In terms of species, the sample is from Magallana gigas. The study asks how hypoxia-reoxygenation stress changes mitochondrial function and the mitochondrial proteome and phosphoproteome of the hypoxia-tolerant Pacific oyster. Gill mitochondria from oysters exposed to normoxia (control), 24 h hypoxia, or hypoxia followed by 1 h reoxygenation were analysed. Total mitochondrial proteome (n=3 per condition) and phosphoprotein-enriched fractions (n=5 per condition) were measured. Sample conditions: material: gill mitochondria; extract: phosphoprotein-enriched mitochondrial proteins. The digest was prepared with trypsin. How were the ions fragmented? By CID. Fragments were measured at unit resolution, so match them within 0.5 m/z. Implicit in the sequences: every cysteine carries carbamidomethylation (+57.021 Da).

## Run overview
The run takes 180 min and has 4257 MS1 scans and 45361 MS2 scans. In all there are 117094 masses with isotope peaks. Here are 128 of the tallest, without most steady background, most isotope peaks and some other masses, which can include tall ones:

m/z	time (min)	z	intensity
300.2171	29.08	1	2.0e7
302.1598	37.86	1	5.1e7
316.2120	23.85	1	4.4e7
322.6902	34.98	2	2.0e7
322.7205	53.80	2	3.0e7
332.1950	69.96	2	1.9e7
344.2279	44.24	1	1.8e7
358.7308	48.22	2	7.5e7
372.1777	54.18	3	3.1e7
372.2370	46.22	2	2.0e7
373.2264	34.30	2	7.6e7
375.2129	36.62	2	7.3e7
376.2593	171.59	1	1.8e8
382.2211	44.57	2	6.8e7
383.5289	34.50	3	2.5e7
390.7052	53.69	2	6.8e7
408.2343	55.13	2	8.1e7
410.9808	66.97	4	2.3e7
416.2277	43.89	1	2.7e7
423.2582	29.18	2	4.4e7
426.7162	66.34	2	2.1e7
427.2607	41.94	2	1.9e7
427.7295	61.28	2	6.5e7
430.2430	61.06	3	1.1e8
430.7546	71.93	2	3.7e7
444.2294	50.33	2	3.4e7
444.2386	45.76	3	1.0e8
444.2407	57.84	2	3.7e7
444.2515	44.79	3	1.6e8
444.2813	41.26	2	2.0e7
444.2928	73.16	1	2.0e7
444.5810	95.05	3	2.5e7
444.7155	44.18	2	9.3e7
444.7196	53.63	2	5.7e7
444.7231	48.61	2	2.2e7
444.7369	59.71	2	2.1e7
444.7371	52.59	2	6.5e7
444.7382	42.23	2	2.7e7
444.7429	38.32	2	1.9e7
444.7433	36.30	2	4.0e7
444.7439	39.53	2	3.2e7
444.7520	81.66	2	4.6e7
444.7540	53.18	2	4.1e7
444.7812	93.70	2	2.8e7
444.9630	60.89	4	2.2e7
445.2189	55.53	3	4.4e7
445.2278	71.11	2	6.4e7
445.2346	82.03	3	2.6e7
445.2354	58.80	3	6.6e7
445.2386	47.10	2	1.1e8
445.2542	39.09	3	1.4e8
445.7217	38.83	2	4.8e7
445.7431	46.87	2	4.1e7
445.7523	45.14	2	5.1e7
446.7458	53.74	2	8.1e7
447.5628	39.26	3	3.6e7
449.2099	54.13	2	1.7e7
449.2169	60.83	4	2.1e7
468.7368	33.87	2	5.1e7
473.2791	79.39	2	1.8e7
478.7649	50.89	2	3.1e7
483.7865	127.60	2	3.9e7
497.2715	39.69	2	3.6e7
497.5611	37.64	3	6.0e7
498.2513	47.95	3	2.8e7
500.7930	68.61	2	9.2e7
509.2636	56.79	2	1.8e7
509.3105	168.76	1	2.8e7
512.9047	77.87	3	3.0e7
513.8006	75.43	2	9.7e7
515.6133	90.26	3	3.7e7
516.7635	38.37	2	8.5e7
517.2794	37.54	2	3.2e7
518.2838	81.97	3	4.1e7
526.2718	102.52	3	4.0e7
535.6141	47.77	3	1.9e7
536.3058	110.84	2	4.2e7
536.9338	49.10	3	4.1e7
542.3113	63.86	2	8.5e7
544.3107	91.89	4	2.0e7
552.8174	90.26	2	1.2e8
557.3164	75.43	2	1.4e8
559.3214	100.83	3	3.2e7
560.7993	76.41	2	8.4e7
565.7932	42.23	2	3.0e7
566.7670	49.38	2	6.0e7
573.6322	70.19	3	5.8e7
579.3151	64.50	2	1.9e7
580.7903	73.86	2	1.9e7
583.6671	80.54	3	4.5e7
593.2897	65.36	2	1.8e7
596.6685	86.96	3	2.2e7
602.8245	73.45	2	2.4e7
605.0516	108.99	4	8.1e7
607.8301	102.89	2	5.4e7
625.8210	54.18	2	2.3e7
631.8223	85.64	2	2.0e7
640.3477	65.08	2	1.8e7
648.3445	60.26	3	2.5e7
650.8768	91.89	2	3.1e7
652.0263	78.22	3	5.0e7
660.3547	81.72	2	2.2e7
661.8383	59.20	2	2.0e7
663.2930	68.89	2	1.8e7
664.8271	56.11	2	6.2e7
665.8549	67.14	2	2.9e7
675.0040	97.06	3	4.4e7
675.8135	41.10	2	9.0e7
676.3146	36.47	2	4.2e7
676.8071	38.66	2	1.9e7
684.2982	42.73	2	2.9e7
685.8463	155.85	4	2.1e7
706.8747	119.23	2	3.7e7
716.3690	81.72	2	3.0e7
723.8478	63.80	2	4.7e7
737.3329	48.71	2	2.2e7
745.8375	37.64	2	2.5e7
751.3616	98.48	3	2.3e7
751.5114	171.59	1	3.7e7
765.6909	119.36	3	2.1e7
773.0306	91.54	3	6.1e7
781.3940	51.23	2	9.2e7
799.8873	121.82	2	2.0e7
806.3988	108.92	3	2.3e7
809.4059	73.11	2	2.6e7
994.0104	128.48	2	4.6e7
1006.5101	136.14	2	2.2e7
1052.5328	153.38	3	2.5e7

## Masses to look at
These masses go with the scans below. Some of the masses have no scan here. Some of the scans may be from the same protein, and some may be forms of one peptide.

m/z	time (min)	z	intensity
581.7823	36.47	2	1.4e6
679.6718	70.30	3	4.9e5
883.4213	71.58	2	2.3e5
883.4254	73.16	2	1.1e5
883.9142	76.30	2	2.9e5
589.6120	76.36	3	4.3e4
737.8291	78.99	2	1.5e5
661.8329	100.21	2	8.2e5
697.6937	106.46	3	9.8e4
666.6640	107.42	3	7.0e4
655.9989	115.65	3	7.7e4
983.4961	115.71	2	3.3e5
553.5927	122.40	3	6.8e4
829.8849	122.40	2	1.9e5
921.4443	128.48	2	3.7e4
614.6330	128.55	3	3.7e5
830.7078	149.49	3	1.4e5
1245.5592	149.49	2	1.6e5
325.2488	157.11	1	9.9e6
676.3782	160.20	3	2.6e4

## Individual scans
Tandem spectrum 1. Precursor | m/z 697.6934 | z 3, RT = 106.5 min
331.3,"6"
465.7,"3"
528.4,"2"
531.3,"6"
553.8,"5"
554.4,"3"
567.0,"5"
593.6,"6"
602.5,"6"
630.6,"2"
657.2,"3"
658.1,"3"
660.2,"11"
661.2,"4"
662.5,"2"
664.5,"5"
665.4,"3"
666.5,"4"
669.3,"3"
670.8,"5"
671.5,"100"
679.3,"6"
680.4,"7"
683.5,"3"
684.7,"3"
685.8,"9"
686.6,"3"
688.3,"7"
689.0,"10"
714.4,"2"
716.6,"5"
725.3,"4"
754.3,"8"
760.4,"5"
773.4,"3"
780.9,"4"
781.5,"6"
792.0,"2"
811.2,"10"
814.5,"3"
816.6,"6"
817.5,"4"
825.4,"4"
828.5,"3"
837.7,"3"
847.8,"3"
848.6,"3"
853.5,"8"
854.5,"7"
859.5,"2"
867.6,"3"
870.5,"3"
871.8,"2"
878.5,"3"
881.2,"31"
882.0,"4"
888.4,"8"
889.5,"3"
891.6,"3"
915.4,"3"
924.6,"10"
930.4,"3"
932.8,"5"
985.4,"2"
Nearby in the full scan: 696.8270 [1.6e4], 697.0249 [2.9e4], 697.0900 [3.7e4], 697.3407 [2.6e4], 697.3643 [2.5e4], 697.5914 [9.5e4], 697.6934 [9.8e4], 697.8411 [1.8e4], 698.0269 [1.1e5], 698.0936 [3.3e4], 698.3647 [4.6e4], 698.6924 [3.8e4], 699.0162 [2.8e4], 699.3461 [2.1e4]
Annotation:
531.3: y5
760.4: b7
773.4: y7
780.9: b15 2+
881.2: b17 2+
888.4: y8
889.5: y8 13C
924.6: b18 2+
930.4: b9
Peptide matches:
  IAHLDPLGIN(deam)SADLEAESPK (highly likely, 95%)
Protein: 2-oxoglutarate dehydrogenase, mitochondrial (A0A8W8HLX2, Magallana gigas)

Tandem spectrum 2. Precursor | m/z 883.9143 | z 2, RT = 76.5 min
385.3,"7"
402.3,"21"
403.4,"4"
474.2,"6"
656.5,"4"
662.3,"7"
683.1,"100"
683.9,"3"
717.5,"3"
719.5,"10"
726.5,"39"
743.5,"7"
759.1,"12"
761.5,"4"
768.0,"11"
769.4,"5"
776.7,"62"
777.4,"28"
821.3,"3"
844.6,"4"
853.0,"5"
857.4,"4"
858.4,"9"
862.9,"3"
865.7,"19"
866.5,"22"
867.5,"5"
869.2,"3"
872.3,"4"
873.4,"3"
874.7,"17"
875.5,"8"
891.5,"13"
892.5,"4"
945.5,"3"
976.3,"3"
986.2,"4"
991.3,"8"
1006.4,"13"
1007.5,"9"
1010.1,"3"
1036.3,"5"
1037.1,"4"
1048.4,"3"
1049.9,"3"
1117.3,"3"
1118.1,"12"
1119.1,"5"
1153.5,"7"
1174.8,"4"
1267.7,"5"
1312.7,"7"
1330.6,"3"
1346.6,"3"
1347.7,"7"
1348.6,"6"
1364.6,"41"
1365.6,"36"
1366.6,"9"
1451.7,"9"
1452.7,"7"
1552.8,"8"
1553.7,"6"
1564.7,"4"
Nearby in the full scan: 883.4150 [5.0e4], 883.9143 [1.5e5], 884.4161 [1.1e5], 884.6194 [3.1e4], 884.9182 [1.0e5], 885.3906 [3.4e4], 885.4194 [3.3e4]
Annotation:
402.3: y4
403.4: y4 13C
662.3: y6
683.1: y13 2+
719.5: y7
726.5: y14 2+
743.5: b7-H2O
761.5: b7
768.0: y15-H2O 2+
776.7: y15 2+
858.4: b8-H2O
874.7: precursor-H2O 2+
891.5: y9
892.5: y9 13C
991.3: b9
1006.4: y10
1007.5: y10 13C
1048.4: b10
1153.5: y11
1267.7: y12
1346.6: y13-H2O
1364.6: y13
1451.7: y14
1452.7: y14 13C
1552.8: y15
1553.7: y15 13C
Peptide matches:
  TITSPNFDN(deam)GGPYPTGK (highly likely, 85%)
Protein: Metalloendopeptidase (A0A8W8NQB6, Magallana gigas)

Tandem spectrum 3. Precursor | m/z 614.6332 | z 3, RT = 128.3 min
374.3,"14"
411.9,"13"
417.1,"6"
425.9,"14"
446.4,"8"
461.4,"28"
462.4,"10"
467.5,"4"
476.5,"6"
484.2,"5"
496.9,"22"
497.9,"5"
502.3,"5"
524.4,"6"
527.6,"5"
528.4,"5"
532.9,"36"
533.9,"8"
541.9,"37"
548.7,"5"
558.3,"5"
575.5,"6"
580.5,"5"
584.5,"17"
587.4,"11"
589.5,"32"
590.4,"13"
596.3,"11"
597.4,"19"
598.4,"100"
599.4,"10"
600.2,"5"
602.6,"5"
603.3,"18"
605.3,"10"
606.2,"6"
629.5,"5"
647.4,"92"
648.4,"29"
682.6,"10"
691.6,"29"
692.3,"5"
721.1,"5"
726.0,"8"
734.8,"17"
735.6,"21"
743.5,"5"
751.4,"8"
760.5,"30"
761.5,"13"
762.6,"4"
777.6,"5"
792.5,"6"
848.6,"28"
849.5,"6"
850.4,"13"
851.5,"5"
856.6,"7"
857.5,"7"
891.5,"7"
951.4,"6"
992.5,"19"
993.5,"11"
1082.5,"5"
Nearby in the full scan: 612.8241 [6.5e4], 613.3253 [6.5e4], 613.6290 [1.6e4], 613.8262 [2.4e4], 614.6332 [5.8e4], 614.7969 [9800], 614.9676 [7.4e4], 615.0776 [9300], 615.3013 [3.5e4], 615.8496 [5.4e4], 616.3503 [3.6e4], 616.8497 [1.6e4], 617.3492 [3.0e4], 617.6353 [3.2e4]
Annotation:
374.3: y3
425.9: b7 2+
446.4: y7 2+
461.4: y4
462.4: y4 13C
476.5: b8 2+
496.9: y8 2+
532.9: b9-H2O 2+
541.9: b9 2+
589.5: b10-H2O 2+
598.4: b10 2+
629.5: y5-H2O
647.4: y5
648.4: y5 13C
691.6: b11 2+
726.0: b12-H2O 2+
734.8: b12 2+
743.5: y6-NH3
751.4: b6
760.5: y6
761.5: y6 13C
848.6: b14 2+
850.4: b7
851.5: b7 13C
891.5: y7
951.4: b8
992.5: y8
993.5: y8 13C
1082.5: b9
Peptide matches:
  SDRDNYVTMLWSNIK (almost certain, 99%)
Protein: Metalloendopeptidase (A0A8W8NQB6, Magallana gigas)

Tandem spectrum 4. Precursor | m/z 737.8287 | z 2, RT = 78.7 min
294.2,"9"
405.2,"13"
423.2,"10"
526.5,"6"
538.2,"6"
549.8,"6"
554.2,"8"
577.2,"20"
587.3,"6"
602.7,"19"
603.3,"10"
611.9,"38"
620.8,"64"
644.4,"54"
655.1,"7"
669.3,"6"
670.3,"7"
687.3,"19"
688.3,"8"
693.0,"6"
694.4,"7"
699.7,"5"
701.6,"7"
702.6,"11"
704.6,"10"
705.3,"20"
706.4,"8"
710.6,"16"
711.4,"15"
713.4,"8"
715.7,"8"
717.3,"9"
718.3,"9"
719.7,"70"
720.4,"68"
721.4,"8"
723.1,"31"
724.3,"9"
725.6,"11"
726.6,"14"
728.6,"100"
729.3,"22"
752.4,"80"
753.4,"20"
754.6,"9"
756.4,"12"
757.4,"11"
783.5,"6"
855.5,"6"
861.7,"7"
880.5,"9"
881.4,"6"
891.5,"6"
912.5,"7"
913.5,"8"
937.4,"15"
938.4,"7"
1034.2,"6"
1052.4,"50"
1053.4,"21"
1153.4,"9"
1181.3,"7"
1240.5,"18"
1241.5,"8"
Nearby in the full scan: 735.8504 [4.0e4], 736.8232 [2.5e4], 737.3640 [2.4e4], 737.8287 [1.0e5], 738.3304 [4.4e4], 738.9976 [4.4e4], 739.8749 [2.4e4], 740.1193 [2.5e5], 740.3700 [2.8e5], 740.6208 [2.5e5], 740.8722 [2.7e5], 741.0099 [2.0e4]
Annotation:
294.2: y2 or a3
405.2: y3-H2O or b4-H2O
423.2: y3 or b4
538.2: b5
554.2: y4
577.2: b6-H2O or y10 2+
611.9: y11-H2O 2+
620.8: y11 2+
694.4: y12 2+
723.1: b7
728.6: precursor-H2O 2+
752.4: y6
753.4: y6 13C
880.5: y7
881.4: y7 13C
937.4: y8
938.4: y8 13C
1052.4: y9
1053.4: y9 13C
1153.4: y10
1181.3: b11
1240.5: y11
1241.5: y11 13C
Peptide matches:
  SFSTN(deam)GQPTMEFK (almost certain, 99%)
Protein: Metalloendopeptidase (A0A8W8NQB6, Magallana gigas)

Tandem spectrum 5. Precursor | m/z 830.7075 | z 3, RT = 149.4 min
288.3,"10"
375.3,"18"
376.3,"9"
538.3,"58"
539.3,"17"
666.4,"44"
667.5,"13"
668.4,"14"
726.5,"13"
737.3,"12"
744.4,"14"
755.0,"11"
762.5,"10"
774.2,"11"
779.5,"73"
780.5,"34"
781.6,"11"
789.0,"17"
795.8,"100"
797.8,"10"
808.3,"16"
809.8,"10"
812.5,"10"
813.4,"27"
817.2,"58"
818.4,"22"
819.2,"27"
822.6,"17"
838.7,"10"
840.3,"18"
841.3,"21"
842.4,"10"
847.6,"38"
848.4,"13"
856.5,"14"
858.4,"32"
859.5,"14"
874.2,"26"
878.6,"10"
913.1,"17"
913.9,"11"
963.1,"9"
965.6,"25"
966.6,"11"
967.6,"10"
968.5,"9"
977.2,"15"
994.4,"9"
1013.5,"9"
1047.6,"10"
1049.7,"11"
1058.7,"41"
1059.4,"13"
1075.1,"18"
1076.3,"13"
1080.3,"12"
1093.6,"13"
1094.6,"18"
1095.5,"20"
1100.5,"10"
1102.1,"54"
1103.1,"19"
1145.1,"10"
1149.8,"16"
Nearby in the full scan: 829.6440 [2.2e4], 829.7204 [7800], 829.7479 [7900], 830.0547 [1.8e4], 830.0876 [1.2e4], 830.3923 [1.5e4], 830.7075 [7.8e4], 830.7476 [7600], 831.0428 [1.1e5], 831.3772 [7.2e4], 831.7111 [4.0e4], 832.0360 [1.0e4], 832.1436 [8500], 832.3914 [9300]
Annotation:
288.3: y2
375.3: y3
538.3: y4
539.3: y4 13C
666.4: y5
667.5: y5 13C
744.4: b6
762.5: y6-NH3
779.5: y6
780.5: y6 13C
817.2: y13 2+
841.3: b7-NH3
842.4: b7-NH3 13C
847.6: b14-H2O 2+
856.5: b14 2+
858.4: b7
859.5: b7 13C
874.2: y14 2+
878.6: y7
913.1: b15 2+
965.6: y8
966.6: y8 13C
977.2: b16 2+
1058.7: b17 2+
1094.6: y9
1100.5: b9-H2O
1102.1: b18 2+
1145.1: y18 2+
Peptide matches:
  SNTYDYNPYDYESVLQYSLR (almost certain, 99%)
Protein: Metalloendopeptidase (A0A8W8NQB6, Magallana gigas)

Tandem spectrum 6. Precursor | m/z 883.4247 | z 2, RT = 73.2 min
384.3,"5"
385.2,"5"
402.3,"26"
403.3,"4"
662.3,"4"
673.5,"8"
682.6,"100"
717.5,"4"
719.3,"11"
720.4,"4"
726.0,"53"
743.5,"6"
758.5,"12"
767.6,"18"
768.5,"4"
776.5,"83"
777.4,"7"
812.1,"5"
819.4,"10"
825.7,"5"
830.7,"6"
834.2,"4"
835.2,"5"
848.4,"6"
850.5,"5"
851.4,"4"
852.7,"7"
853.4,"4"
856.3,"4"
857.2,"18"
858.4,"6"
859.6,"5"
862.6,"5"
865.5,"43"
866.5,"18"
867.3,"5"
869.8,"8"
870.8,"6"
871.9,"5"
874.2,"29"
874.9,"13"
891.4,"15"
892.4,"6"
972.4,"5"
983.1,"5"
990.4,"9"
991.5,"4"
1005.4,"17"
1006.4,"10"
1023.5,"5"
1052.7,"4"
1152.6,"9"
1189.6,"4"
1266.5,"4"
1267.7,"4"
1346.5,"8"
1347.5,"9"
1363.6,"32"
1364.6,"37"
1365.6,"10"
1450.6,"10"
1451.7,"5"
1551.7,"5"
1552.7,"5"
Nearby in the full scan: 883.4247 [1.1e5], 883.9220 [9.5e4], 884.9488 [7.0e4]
Compared with scan 2, this peptide measures about 0.98 Da lighter. The peaks in common include that scan's y4, y6, y7 and y13 2+.
Annotation:
402.3: y4
662.3: y6
682.6: y13 2+
719.3: y7
720.4: y7 13C
726.0: y14 2+
743.5: b7-H2O
767.6: y15-H2O 2+
776.5: y8 or y15 2+
848.4: a8
874.2: precursor-H2O 2+
972.4: b9-H2O
990.4: b9
991.5: b9 13C
1005.4: y10
1006.4: y10 13C
1152.6: y11
1266.5: y12
1267.7: y12 13C
1347.5: b13-NH3
1363.6: y13
1364.6: b13
1365.6: b13 13C
1450.6: y14
1451.7: y14 13C
1551.7: y15
1552.7: y15 13C
Peptide matches:
  TITSPNFDNGGPYPTGK (highly likely, 95%)
Protein: Metalloendopeptidase (A0A8W8NQB6, Magallana gigas)

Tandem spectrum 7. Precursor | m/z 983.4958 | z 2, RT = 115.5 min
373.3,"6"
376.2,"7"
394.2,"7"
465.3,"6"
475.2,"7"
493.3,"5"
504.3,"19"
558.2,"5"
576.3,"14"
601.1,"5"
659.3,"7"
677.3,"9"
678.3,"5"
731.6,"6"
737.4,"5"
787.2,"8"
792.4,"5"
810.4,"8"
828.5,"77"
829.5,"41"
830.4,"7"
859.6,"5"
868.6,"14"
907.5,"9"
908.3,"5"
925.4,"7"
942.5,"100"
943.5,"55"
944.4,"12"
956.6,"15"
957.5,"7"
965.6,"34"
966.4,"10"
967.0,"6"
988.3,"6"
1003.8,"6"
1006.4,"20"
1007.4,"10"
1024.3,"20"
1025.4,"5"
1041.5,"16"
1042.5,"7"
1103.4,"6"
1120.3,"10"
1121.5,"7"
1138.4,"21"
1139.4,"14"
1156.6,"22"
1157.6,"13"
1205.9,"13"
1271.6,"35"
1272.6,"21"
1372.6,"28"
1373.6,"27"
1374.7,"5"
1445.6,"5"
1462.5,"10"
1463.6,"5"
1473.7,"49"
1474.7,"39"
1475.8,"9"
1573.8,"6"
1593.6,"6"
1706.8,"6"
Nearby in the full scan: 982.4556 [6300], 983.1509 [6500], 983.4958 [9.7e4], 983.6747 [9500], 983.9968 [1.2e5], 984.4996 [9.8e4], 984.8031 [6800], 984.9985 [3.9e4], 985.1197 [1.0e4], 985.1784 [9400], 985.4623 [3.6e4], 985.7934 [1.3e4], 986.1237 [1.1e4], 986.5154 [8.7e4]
Annotation:
373.3: y3
376.2: b3-H2O
394.2: b3
465.3: a4
475.2: b4-H2O
493.3: b4
504.3: y4
576.3: b5-H2O
677.3: b6-H2O
678.3: b6-H2O 13C
731.6: y6
737.4: y13 2+
792.4: b7-H2O
810.4: y7-H2O or b7
828.5: y7
829.5: y7 13C
859.6: y15-H2O 2+
868.6: y15 2+
942.5: y8
943.5: y8 13C
1006.4: b9-H2O
1007.4: b9-H2O 13C
1024.3: b9
1025.4: b9 13C
1041.5: y9
1042.5: y9 13C
1120.3: b10-H2O
1138.4: b10
1139.4: b10 13C
1156.6: y10
1157.6: y10 13C
1271.6: y11
1272.6: y11 13C
1372.6: y12
1373.6: y12 13C
1445.6: b13-NH3
1462.5: b13
1463.6: b13 13C
1473.7: y13
1474.7: y13 13C
1593.6: b14
1706.8: b15
Peptide matches:
  ETYVTTDN(deam)VNPNLMLLK (almost certain, 98%)
Protein: Metalloendopeptidase (A0A8W8NQB6, Magallana gigas)

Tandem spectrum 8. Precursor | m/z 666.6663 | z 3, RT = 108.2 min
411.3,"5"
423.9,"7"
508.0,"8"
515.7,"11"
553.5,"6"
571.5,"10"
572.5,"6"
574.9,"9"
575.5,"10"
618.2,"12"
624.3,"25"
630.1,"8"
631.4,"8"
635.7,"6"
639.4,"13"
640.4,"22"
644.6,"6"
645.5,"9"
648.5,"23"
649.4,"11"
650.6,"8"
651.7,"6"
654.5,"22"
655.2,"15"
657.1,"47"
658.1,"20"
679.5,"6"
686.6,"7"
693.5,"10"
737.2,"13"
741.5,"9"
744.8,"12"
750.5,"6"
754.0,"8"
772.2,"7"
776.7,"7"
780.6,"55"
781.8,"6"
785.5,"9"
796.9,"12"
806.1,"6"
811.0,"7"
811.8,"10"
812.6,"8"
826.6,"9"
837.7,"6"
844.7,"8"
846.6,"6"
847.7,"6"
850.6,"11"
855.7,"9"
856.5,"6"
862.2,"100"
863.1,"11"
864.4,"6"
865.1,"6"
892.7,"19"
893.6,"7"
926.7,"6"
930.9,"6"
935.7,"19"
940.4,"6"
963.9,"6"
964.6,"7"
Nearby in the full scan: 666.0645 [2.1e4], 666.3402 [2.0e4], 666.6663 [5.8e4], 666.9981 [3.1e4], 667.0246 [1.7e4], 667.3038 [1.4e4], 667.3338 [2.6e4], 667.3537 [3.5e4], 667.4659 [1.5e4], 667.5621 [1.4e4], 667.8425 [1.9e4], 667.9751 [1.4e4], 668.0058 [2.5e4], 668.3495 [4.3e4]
Annotation:
515.7: y9 2+
624.3: y16 3+
686.6: y12 2+
737.2: y13 2+
780.6: y14 2+
862.2: y15 2+
935.7: y16 2+
Peptide matches:
  AGFYSTDLLPSPPDDFKK (highly likely, 90%)
Protein: F-box only protein 6 (A0A8W8HQC4, Magallana gigas)

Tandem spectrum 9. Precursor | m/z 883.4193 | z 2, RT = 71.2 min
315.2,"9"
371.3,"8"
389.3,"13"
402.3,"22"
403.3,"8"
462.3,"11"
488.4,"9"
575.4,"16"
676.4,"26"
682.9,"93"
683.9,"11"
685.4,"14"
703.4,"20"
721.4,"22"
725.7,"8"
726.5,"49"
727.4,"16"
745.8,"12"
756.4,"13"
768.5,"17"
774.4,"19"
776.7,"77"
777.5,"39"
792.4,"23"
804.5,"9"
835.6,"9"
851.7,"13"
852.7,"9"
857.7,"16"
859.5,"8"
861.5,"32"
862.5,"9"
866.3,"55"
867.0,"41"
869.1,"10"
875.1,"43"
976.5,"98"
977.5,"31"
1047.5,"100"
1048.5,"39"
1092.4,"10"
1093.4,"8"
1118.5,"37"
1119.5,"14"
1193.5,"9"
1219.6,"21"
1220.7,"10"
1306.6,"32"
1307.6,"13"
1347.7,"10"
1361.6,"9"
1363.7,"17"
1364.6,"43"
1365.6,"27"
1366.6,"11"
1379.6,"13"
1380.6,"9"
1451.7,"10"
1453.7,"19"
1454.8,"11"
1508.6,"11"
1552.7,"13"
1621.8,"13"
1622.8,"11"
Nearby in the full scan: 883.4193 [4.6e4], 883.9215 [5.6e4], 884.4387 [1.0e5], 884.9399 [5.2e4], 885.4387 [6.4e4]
Annotation: none made
Peptide matches: unassigned

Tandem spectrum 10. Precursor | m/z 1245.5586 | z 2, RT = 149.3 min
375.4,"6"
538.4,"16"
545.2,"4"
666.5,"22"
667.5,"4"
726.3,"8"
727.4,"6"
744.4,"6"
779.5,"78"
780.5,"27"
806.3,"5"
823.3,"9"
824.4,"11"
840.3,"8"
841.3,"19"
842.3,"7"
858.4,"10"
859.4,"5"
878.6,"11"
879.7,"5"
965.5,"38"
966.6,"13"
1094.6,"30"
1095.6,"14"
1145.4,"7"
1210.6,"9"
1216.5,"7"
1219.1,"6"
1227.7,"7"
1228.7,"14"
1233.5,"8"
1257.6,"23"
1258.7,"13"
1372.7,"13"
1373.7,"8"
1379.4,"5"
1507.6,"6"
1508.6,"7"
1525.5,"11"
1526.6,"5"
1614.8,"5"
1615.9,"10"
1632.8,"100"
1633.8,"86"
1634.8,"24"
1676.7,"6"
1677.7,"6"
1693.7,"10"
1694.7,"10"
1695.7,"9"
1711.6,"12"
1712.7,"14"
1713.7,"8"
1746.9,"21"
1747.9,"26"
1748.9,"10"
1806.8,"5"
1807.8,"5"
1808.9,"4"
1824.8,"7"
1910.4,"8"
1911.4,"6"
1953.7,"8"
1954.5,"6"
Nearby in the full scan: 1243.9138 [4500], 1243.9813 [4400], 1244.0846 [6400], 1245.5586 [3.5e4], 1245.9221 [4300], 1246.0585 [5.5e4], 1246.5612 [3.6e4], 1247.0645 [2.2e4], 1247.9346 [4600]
Same neutral mass as scan 5, in a different charge state and at about the same time. The peaks in common include scan 5's b7, y3, y4, y5, y6, y7, y8 and y9.
Annotation:
375.4: y3
538.4: y4
666.5: y5
667.5: y5 13C
726.3: b6-H2O
744.4: b6
779.5: y6
780.5: y6 13C
840.3: b7-H2O
841.3: b7-NH3
842.3: b7-NH3 13C
858.4: b7
859.4: b7 13C
878.6: y7
879.7: y7 13C
965.5: y8
966.6: y8 13C
1094.6: y9
1095.6: y9 13C
1216.5: b10-NH3
1233.5: b10
1257.6: y10
1258.7: y10 13C
1372.7: y11
1373.7: y11 13C
1379.4: b11-NH3
1507.6: b12-H2O
1508.6: b12-NH3
1525.5: b12
1526.6: b12 13C
1614.8: y13-H2O
1632.8: y13
1633.8: y13 13C
1693.7: b14-H2O
1711.6: b14
1712.7: b14 13C
1746.9: y14
1747.9: y14 13C
1806.8: b15-H2O
1824.8: b15
Peptide matches:
  SNTYDYNPYDYESVLQYSLR (almost certain, 99%)
Protein: Metalloendopeptidase (A0A8W8NQB6, Magallana gigas)

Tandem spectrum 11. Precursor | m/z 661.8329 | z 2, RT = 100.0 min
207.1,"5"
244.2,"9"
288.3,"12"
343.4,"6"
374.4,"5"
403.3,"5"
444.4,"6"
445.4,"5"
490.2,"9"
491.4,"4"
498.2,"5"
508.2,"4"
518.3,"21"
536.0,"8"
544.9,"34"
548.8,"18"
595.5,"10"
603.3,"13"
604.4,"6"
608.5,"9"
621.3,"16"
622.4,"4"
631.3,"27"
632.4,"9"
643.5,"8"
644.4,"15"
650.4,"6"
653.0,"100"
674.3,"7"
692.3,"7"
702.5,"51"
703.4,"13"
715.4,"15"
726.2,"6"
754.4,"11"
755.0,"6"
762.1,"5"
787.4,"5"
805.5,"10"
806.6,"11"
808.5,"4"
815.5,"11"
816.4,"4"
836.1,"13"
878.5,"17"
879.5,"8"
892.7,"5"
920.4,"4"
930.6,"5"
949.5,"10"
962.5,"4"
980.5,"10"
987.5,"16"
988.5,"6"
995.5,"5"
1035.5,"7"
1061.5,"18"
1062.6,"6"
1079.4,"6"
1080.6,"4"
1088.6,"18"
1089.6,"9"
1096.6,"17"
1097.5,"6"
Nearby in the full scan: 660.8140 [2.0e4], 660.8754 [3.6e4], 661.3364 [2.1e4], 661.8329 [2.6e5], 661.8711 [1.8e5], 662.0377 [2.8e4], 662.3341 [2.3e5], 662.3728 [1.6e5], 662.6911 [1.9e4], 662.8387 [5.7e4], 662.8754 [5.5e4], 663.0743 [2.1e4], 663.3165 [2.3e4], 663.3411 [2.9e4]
Annotation:
207.1: a2
288.3: y2
403.3: y3
490.2: b5-H2O
508.2: b5
518.3: y4
544.9: y10 2+
603.3: b6-H2O
604.4: b6-H2O 13C
621.3: b6
622.4: b6 13C
631.3: y5
632.4: y5 13C
653.0: precursor-H2O 2+
674.3: b7-H2O
692.3: b7
702.5: y6
703.4: y6 13C
787.4: b8-H2O
805.5: b8
815.5: y7
816.4: y7 13C
920.4: b9
930.6: y8
987.5: y9
988.5: y9 13C
1035.5: b10
1088.6: y10
1089.6: y10 13C
Peptide matches:
  SFTGDIAIDDIR (about even, 50%)
  SFTGDIALDDIR (about even, 50%)
I/L variants: identical fragment masses.
Protein: Metalloendopeptidase (A0A8W8NQB6, Magallana gigas)

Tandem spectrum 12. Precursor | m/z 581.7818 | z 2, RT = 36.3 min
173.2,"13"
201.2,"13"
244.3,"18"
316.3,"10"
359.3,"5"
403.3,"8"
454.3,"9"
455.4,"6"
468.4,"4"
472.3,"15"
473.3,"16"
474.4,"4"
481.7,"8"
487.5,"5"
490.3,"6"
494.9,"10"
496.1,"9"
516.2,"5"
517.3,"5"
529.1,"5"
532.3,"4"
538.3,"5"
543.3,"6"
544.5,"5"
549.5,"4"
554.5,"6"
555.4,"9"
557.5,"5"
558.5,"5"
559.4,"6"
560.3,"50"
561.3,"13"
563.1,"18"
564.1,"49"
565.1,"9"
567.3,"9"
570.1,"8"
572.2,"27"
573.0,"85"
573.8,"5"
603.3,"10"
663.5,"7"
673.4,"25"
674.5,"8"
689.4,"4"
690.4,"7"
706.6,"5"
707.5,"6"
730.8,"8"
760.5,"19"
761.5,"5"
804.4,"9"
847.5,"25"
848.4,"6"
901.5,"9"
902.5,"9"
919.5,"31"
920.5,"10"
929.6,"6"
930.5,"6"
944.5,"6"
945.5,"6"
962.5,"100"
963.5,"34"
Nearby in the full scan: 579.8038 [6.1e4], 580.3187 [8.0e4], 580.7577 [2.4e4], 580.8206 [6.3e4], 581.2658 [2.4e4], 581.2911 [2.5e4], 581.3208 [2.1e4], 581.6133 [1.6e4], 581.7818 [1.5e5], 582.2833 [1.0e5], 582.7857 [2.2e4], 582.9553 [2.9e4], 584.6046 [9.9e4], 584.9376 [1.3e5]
Annotation:
173.2: a2
201.2: b2
244.3: y2
316.3: b3
359.3: y3
403.3: b4
472.3: b5-H2O
473.3: y4
474.4: y4 13C
481.7: y9 2+
490.3: b5
538.3: y10 2+
543.3: y5-NH3
560.3: y5
561.3: y5 13C
573.0: precursor-H2O 2+
603.3: b6
673.4: y6
674.5: y6 13C
690.4: b7
760.5: y7
761.5: y7 13C
804.4: b8
847.5: y8
848.4: y8 13C
901.5: b9-H2O
902.5: b9-NH3
919.5: b9
920.5: b9 13C
944.5: y9-H2O
962.5: y9
963.5: y9 13C
Peptide matches:
  SIDSSLSNDPK (almost certain, 99%)
Protein: Metalloendopeptidase (A0A8W8NQB6, Magallana gigas)

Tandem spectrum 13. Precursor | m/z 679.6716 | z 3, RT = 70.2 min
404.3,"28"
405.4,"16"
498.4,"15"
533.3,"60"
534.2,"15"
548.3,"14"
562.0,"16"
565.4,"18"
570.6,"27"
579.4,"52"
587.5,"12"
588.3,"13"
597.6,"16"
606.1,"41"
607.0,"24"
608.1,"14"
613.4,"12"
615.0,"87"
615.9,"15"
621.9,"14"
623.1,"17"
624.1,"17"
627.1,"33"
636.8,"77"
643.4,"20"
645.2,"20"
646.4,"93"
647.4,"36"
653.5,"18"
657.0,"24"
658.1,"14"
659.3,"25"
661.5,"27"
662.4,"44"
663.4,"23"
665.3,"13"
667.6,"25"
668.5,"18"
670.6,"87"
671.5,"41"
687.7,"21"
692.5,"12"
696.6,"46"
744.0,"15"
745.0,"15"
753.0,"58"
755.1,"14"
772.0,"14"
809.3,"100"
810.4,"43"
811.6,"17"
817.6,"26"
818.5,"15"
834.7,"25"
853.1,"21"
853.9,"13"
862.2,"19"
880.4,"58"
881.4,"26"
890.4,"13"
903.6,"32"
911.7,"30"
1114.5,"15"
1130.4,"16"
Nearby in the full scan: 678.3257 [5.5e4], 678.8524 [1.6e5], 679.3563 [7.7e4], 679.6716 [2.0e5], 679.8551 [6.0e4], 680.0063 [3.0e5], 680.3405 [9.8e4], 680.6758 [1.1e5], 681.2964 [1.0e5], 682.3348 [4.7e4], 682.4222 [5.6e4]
Annotation:
404.3: y4
533.3: y5
534.2: y5 13C
579.4: y10 2+ or b11 2+
615.0: b12 2+
627.1: y17 3+
646.4: y6
647.4: y6 13C
665.3: y12 2+
696.6: b13 2+
744.0: b14-H2O 2+
753.0: b14 2+
809.3: y7
810.4: y7 13C
817.6: b15 2+
834.7: y15 2+
853.1: b16 2+
880.4: y8 or b9
903.6: b17 2+
Peptide matches:
  TGPNKPLDGNYAYIEATGR (almost certain, 99%)
Protein: Metalloendopeptidase (A0A8W8NQB6, Magallana gigas)

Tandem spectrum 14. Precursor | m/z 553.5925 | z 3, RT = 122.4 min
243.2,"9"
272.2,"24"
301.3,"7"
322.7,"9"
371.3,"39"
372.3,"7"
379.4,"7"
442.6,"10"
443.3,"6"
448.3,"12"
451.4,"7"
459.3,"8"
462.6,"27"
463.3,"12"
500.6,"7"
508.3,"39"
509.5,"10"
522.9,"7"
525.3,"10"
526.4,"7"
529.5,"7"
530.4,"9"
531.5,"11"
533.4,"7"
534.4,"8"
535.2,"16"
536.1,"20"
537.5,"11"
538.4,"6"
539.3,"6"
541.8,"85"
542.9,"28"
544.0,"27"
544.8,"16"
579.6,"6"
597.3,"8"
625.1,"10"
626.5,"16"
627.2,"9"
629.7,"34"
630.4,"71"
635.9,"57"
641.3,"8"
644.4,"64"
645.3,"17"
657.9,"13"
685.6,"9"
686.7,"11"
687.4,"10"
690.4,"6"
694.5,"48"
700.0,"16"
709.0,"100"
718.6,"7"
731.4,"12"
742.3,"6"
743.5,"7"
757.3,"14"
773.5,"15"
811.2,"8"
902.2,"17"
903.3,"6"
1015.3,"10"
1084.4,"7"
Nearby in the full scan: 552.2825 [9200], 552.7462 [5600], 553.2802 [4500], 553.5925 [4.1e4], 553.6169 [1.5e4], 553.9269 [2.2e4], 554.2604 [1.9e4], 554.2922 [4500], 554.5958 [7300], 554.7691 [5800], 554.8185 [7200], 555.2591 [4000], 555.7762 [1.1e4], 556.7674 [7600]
Annotation:
272.2: y2
322.7: y5 2+
371.3: y3
372.3: y3 13C
379.4: y6 2+
442.6: b7-H2O 2+
459.3: y7 2+
508.3: b8 2+
635.9: b10-H2O 2+
641.3: b5
644.4: y5
645.3: y5 13C
685.6: b11-H2O 2+
694.5: b11 2+
742.3: b6
902.2: b7
903.3: b7 13C
1015.3: b8
1084.4: b9-H2O
Peptide matches:
  QFSDYTCLSWVPR (almost certain, 99%)
Protein: Metalloendopeptidase (A0A8W8NQB6, Magallana gigas)

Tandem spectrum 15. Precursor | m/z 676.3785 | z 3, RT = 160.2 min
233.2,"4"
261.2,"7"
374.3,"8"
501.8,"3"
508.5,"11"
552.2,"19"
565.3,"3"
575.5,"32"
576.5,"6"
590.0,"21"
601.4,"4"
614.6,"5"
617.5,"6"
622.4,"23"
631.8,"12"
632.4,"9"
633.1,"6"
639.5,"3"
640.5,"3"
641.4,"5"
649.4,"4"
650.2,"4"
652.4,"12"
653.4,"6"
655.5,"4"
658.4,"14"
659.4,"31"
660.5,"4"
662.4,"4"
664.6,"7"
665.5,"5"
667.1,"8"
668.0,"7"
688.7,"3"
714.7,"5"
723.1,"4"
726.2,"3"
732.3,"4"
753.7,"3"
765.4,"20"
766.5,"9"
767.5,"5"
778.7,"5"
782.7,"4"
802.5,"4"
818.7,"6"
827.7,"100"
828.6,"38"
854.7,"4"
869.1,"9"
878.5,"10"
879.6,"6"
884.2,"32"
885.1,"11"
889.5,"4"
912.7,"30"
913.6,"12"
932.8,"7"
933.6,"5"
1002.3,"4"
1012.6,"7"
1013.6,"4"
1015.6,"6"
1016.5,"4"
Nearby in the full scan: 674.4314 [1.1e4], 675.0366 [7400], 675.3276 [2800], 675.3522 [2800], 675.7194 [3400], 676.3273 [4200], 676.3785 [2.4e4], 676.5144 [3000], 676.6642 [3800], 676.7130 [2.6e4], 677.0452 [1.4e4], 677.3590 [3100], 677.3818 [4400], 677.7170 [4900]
Annotation:
233.2: a2
261.2: b2
374.3: b3
508.5: y9 2+
552.2: y15 3+
565.3: y5
575.5: b10 2+
590.0: y16 3+
622.4: y17 3+
631.8: b11 2+
652.4: y6
653.4: y6 13C
765.4: y7
766.5: y7 13C
827.7: y15 2+
878.5: y8
879.6: y8 13C
884.2: y16 2+
912.7: b16 2+
1012.6: b9
1013.6: b9 13C
1015.6: y9
1016.5: y9 13C
Peptide matches:
  YPLPETVLVHILSFVDGK (almost certain, 99%)
Protein: F-box only protein 6 (A0A8W8HQC4, Magallana gigas)

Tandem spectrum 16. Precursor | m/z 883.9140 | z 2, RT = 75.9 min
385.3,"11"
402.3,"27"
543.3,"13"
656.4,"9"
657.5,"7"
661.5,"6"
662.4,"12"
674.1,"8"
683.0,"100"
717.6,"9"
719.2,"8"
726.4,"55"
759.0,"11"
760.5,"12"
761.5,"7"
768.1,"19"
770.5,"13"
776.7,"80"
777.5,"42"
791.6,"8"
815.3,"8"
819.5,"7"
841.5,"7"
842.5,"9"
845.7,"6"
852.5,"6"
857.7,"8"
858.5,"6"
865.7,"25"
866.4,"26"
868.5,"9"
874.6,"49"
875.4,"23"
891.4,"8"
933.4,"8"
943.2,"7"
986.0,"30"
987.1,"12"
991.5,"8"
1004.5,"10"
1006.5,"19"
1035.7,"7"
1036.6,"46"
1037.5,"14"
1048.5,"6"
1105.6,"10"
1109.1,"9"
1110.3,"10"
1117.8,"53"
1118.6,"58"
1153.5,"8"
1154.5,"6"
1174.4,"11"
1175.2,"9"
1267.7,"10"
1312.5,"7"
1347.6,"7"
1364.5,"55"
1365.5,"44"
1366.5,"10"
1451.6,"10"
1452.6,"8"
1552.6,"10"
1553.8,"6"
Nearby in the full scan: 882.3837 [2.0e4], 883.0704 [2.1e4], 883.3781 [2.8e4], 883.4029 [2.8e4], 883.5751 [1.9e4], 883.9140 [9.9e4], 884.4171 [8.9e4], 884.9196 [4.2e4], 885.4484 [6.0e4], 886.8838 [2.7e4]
The same precursor as scan 2. Recurring here: that scan's y10, y11, y12, y13, y13 2+, y14, y14 2+ and y15.
Annotation:
385.3: b4-H2O or y4-NH3
402.3: y4
662.4: y6
674.1: y13-H2O 2+
683.0: y13 2+
719.2: y7
726.4: y14 2+
768.1: y15-H2O 2+
776.7: y15 2+ or y8
874.6: precursor-H2O 2+
891.4: y9
991.5: b9
1006.5: y10
1048.5: b10
1105.6: b11
1153.5: y11
1154.5: y11 13C
1267.7: y12
1364.5: y13
1365.5: y13 13C
1451.6: y14
1452.6: y14 13C
1552.6: y15
1553.8: y15 13C
Peptide matches:
  TITSPNFDN(deam)GGPYPTGK (more likely than not, 70%)
Protein: Metalloendopeptidase (A0A8W8NQB6, Magallana gigas), if the peptide is right

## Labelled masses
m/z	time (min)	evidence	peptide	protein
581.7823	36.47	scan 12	SIDSSLSNDPK	Metalloendopeptidase (A0A8W8NQB6)
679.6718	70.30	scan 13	TGPNKPLDGNYAYIEATGR	Metalloendopeptidase (A0A8W8NQB6)
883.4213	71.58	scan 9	unknown	-
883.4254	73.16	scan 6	TITSPNFDNGGPYPTGK	Metalloendopeptidase (A0A8W8NQB6)
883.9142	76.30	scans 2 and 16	TITSPNFDN(deam)GGPYPTGK	Metalloendopeptidase (A0A8W8NQB6)
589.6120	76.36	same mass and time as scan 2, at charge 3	TITSPNFDN(deam)GGPYPTGK	Metalloendopeptidase (A0A8W8NQB6)
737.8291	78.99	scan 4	SFSTN(deam)GQPTMEFK	Metalloendopeptidase (A0A8W8NQB6)
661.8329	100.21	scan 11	SFTGDIAIDDIR (I or L uncertain)	Metalloendopeptidase (A0A8W8NQB6)
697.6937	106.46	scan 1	IAHLDPLGIN(deam)SADLEAESPK	2-oxoglutarate dehydrogenase, mitochondrial (A0A8W8HLX2)
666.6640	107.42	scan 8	AGFYSTDLLPSPPDDFKK	F-box only protein 6 (A0A8W8HQC4)
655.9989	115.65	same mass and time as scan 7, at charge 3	ETYVTTDN(deam)VNPNLMLLK	Metalloendopeptidase (A0A8W8NQB6)
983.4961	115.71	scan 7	ETYVTTDN(deam)VNPNLMLLK	Metalloendopeptidase (A0A8W8NQB6)
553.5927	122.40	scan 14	QFSDYTCLSWVPR	Metalloendopeptidase (A0A8W8NQB6)
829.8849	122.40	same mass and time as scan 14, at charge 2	QFSDYTCLSWVPR	Metalloendopeptidase (A0A8W8NQB6)
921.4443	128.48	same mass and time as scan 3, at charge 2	SDRDNYVTMLWSNIK	Metalloendopeptidase (A0A8W8NQB6)
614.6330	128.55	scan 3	SDRDNYVTMLWSNIK	Metalloendopeptidase (A0A8W8NQB6)
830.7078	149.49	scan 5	SNTYDYNPYDYESVLQYSLR	Metalloendopeptidase (A0A8W8NQB6)
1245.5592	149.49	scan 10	SNTYDYNPYDYESVLQYSLR	Metalloendopeptidase (A0A8W8NQB6)
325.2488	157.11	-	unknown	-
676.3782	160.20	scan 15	YPLPETVLVHILSFVDGK	F-box only protein 6 (A0A8W8HQC4)

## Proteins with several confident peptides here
- Scans 2, 3, 4, 5, 6, 7, 10, 11, 12, 13 and 14: 9 peptides of Metalloendopeptidase (A0A8W8NQB6, Magallana gigas). These scans cover residues 191-201, 212-224, 290-304, 315-347, 437-453, 508-524, 1098-1109 and 1154-1172 of its 1282 residues. Scan 16 may belong here too.
- Scans 8 and 15: 2 peptides of F-box only protein 6 (A0A8W8HQC4, Magallana gigas). These scans cover residues 29-46 and 76-93 of its 306 residues.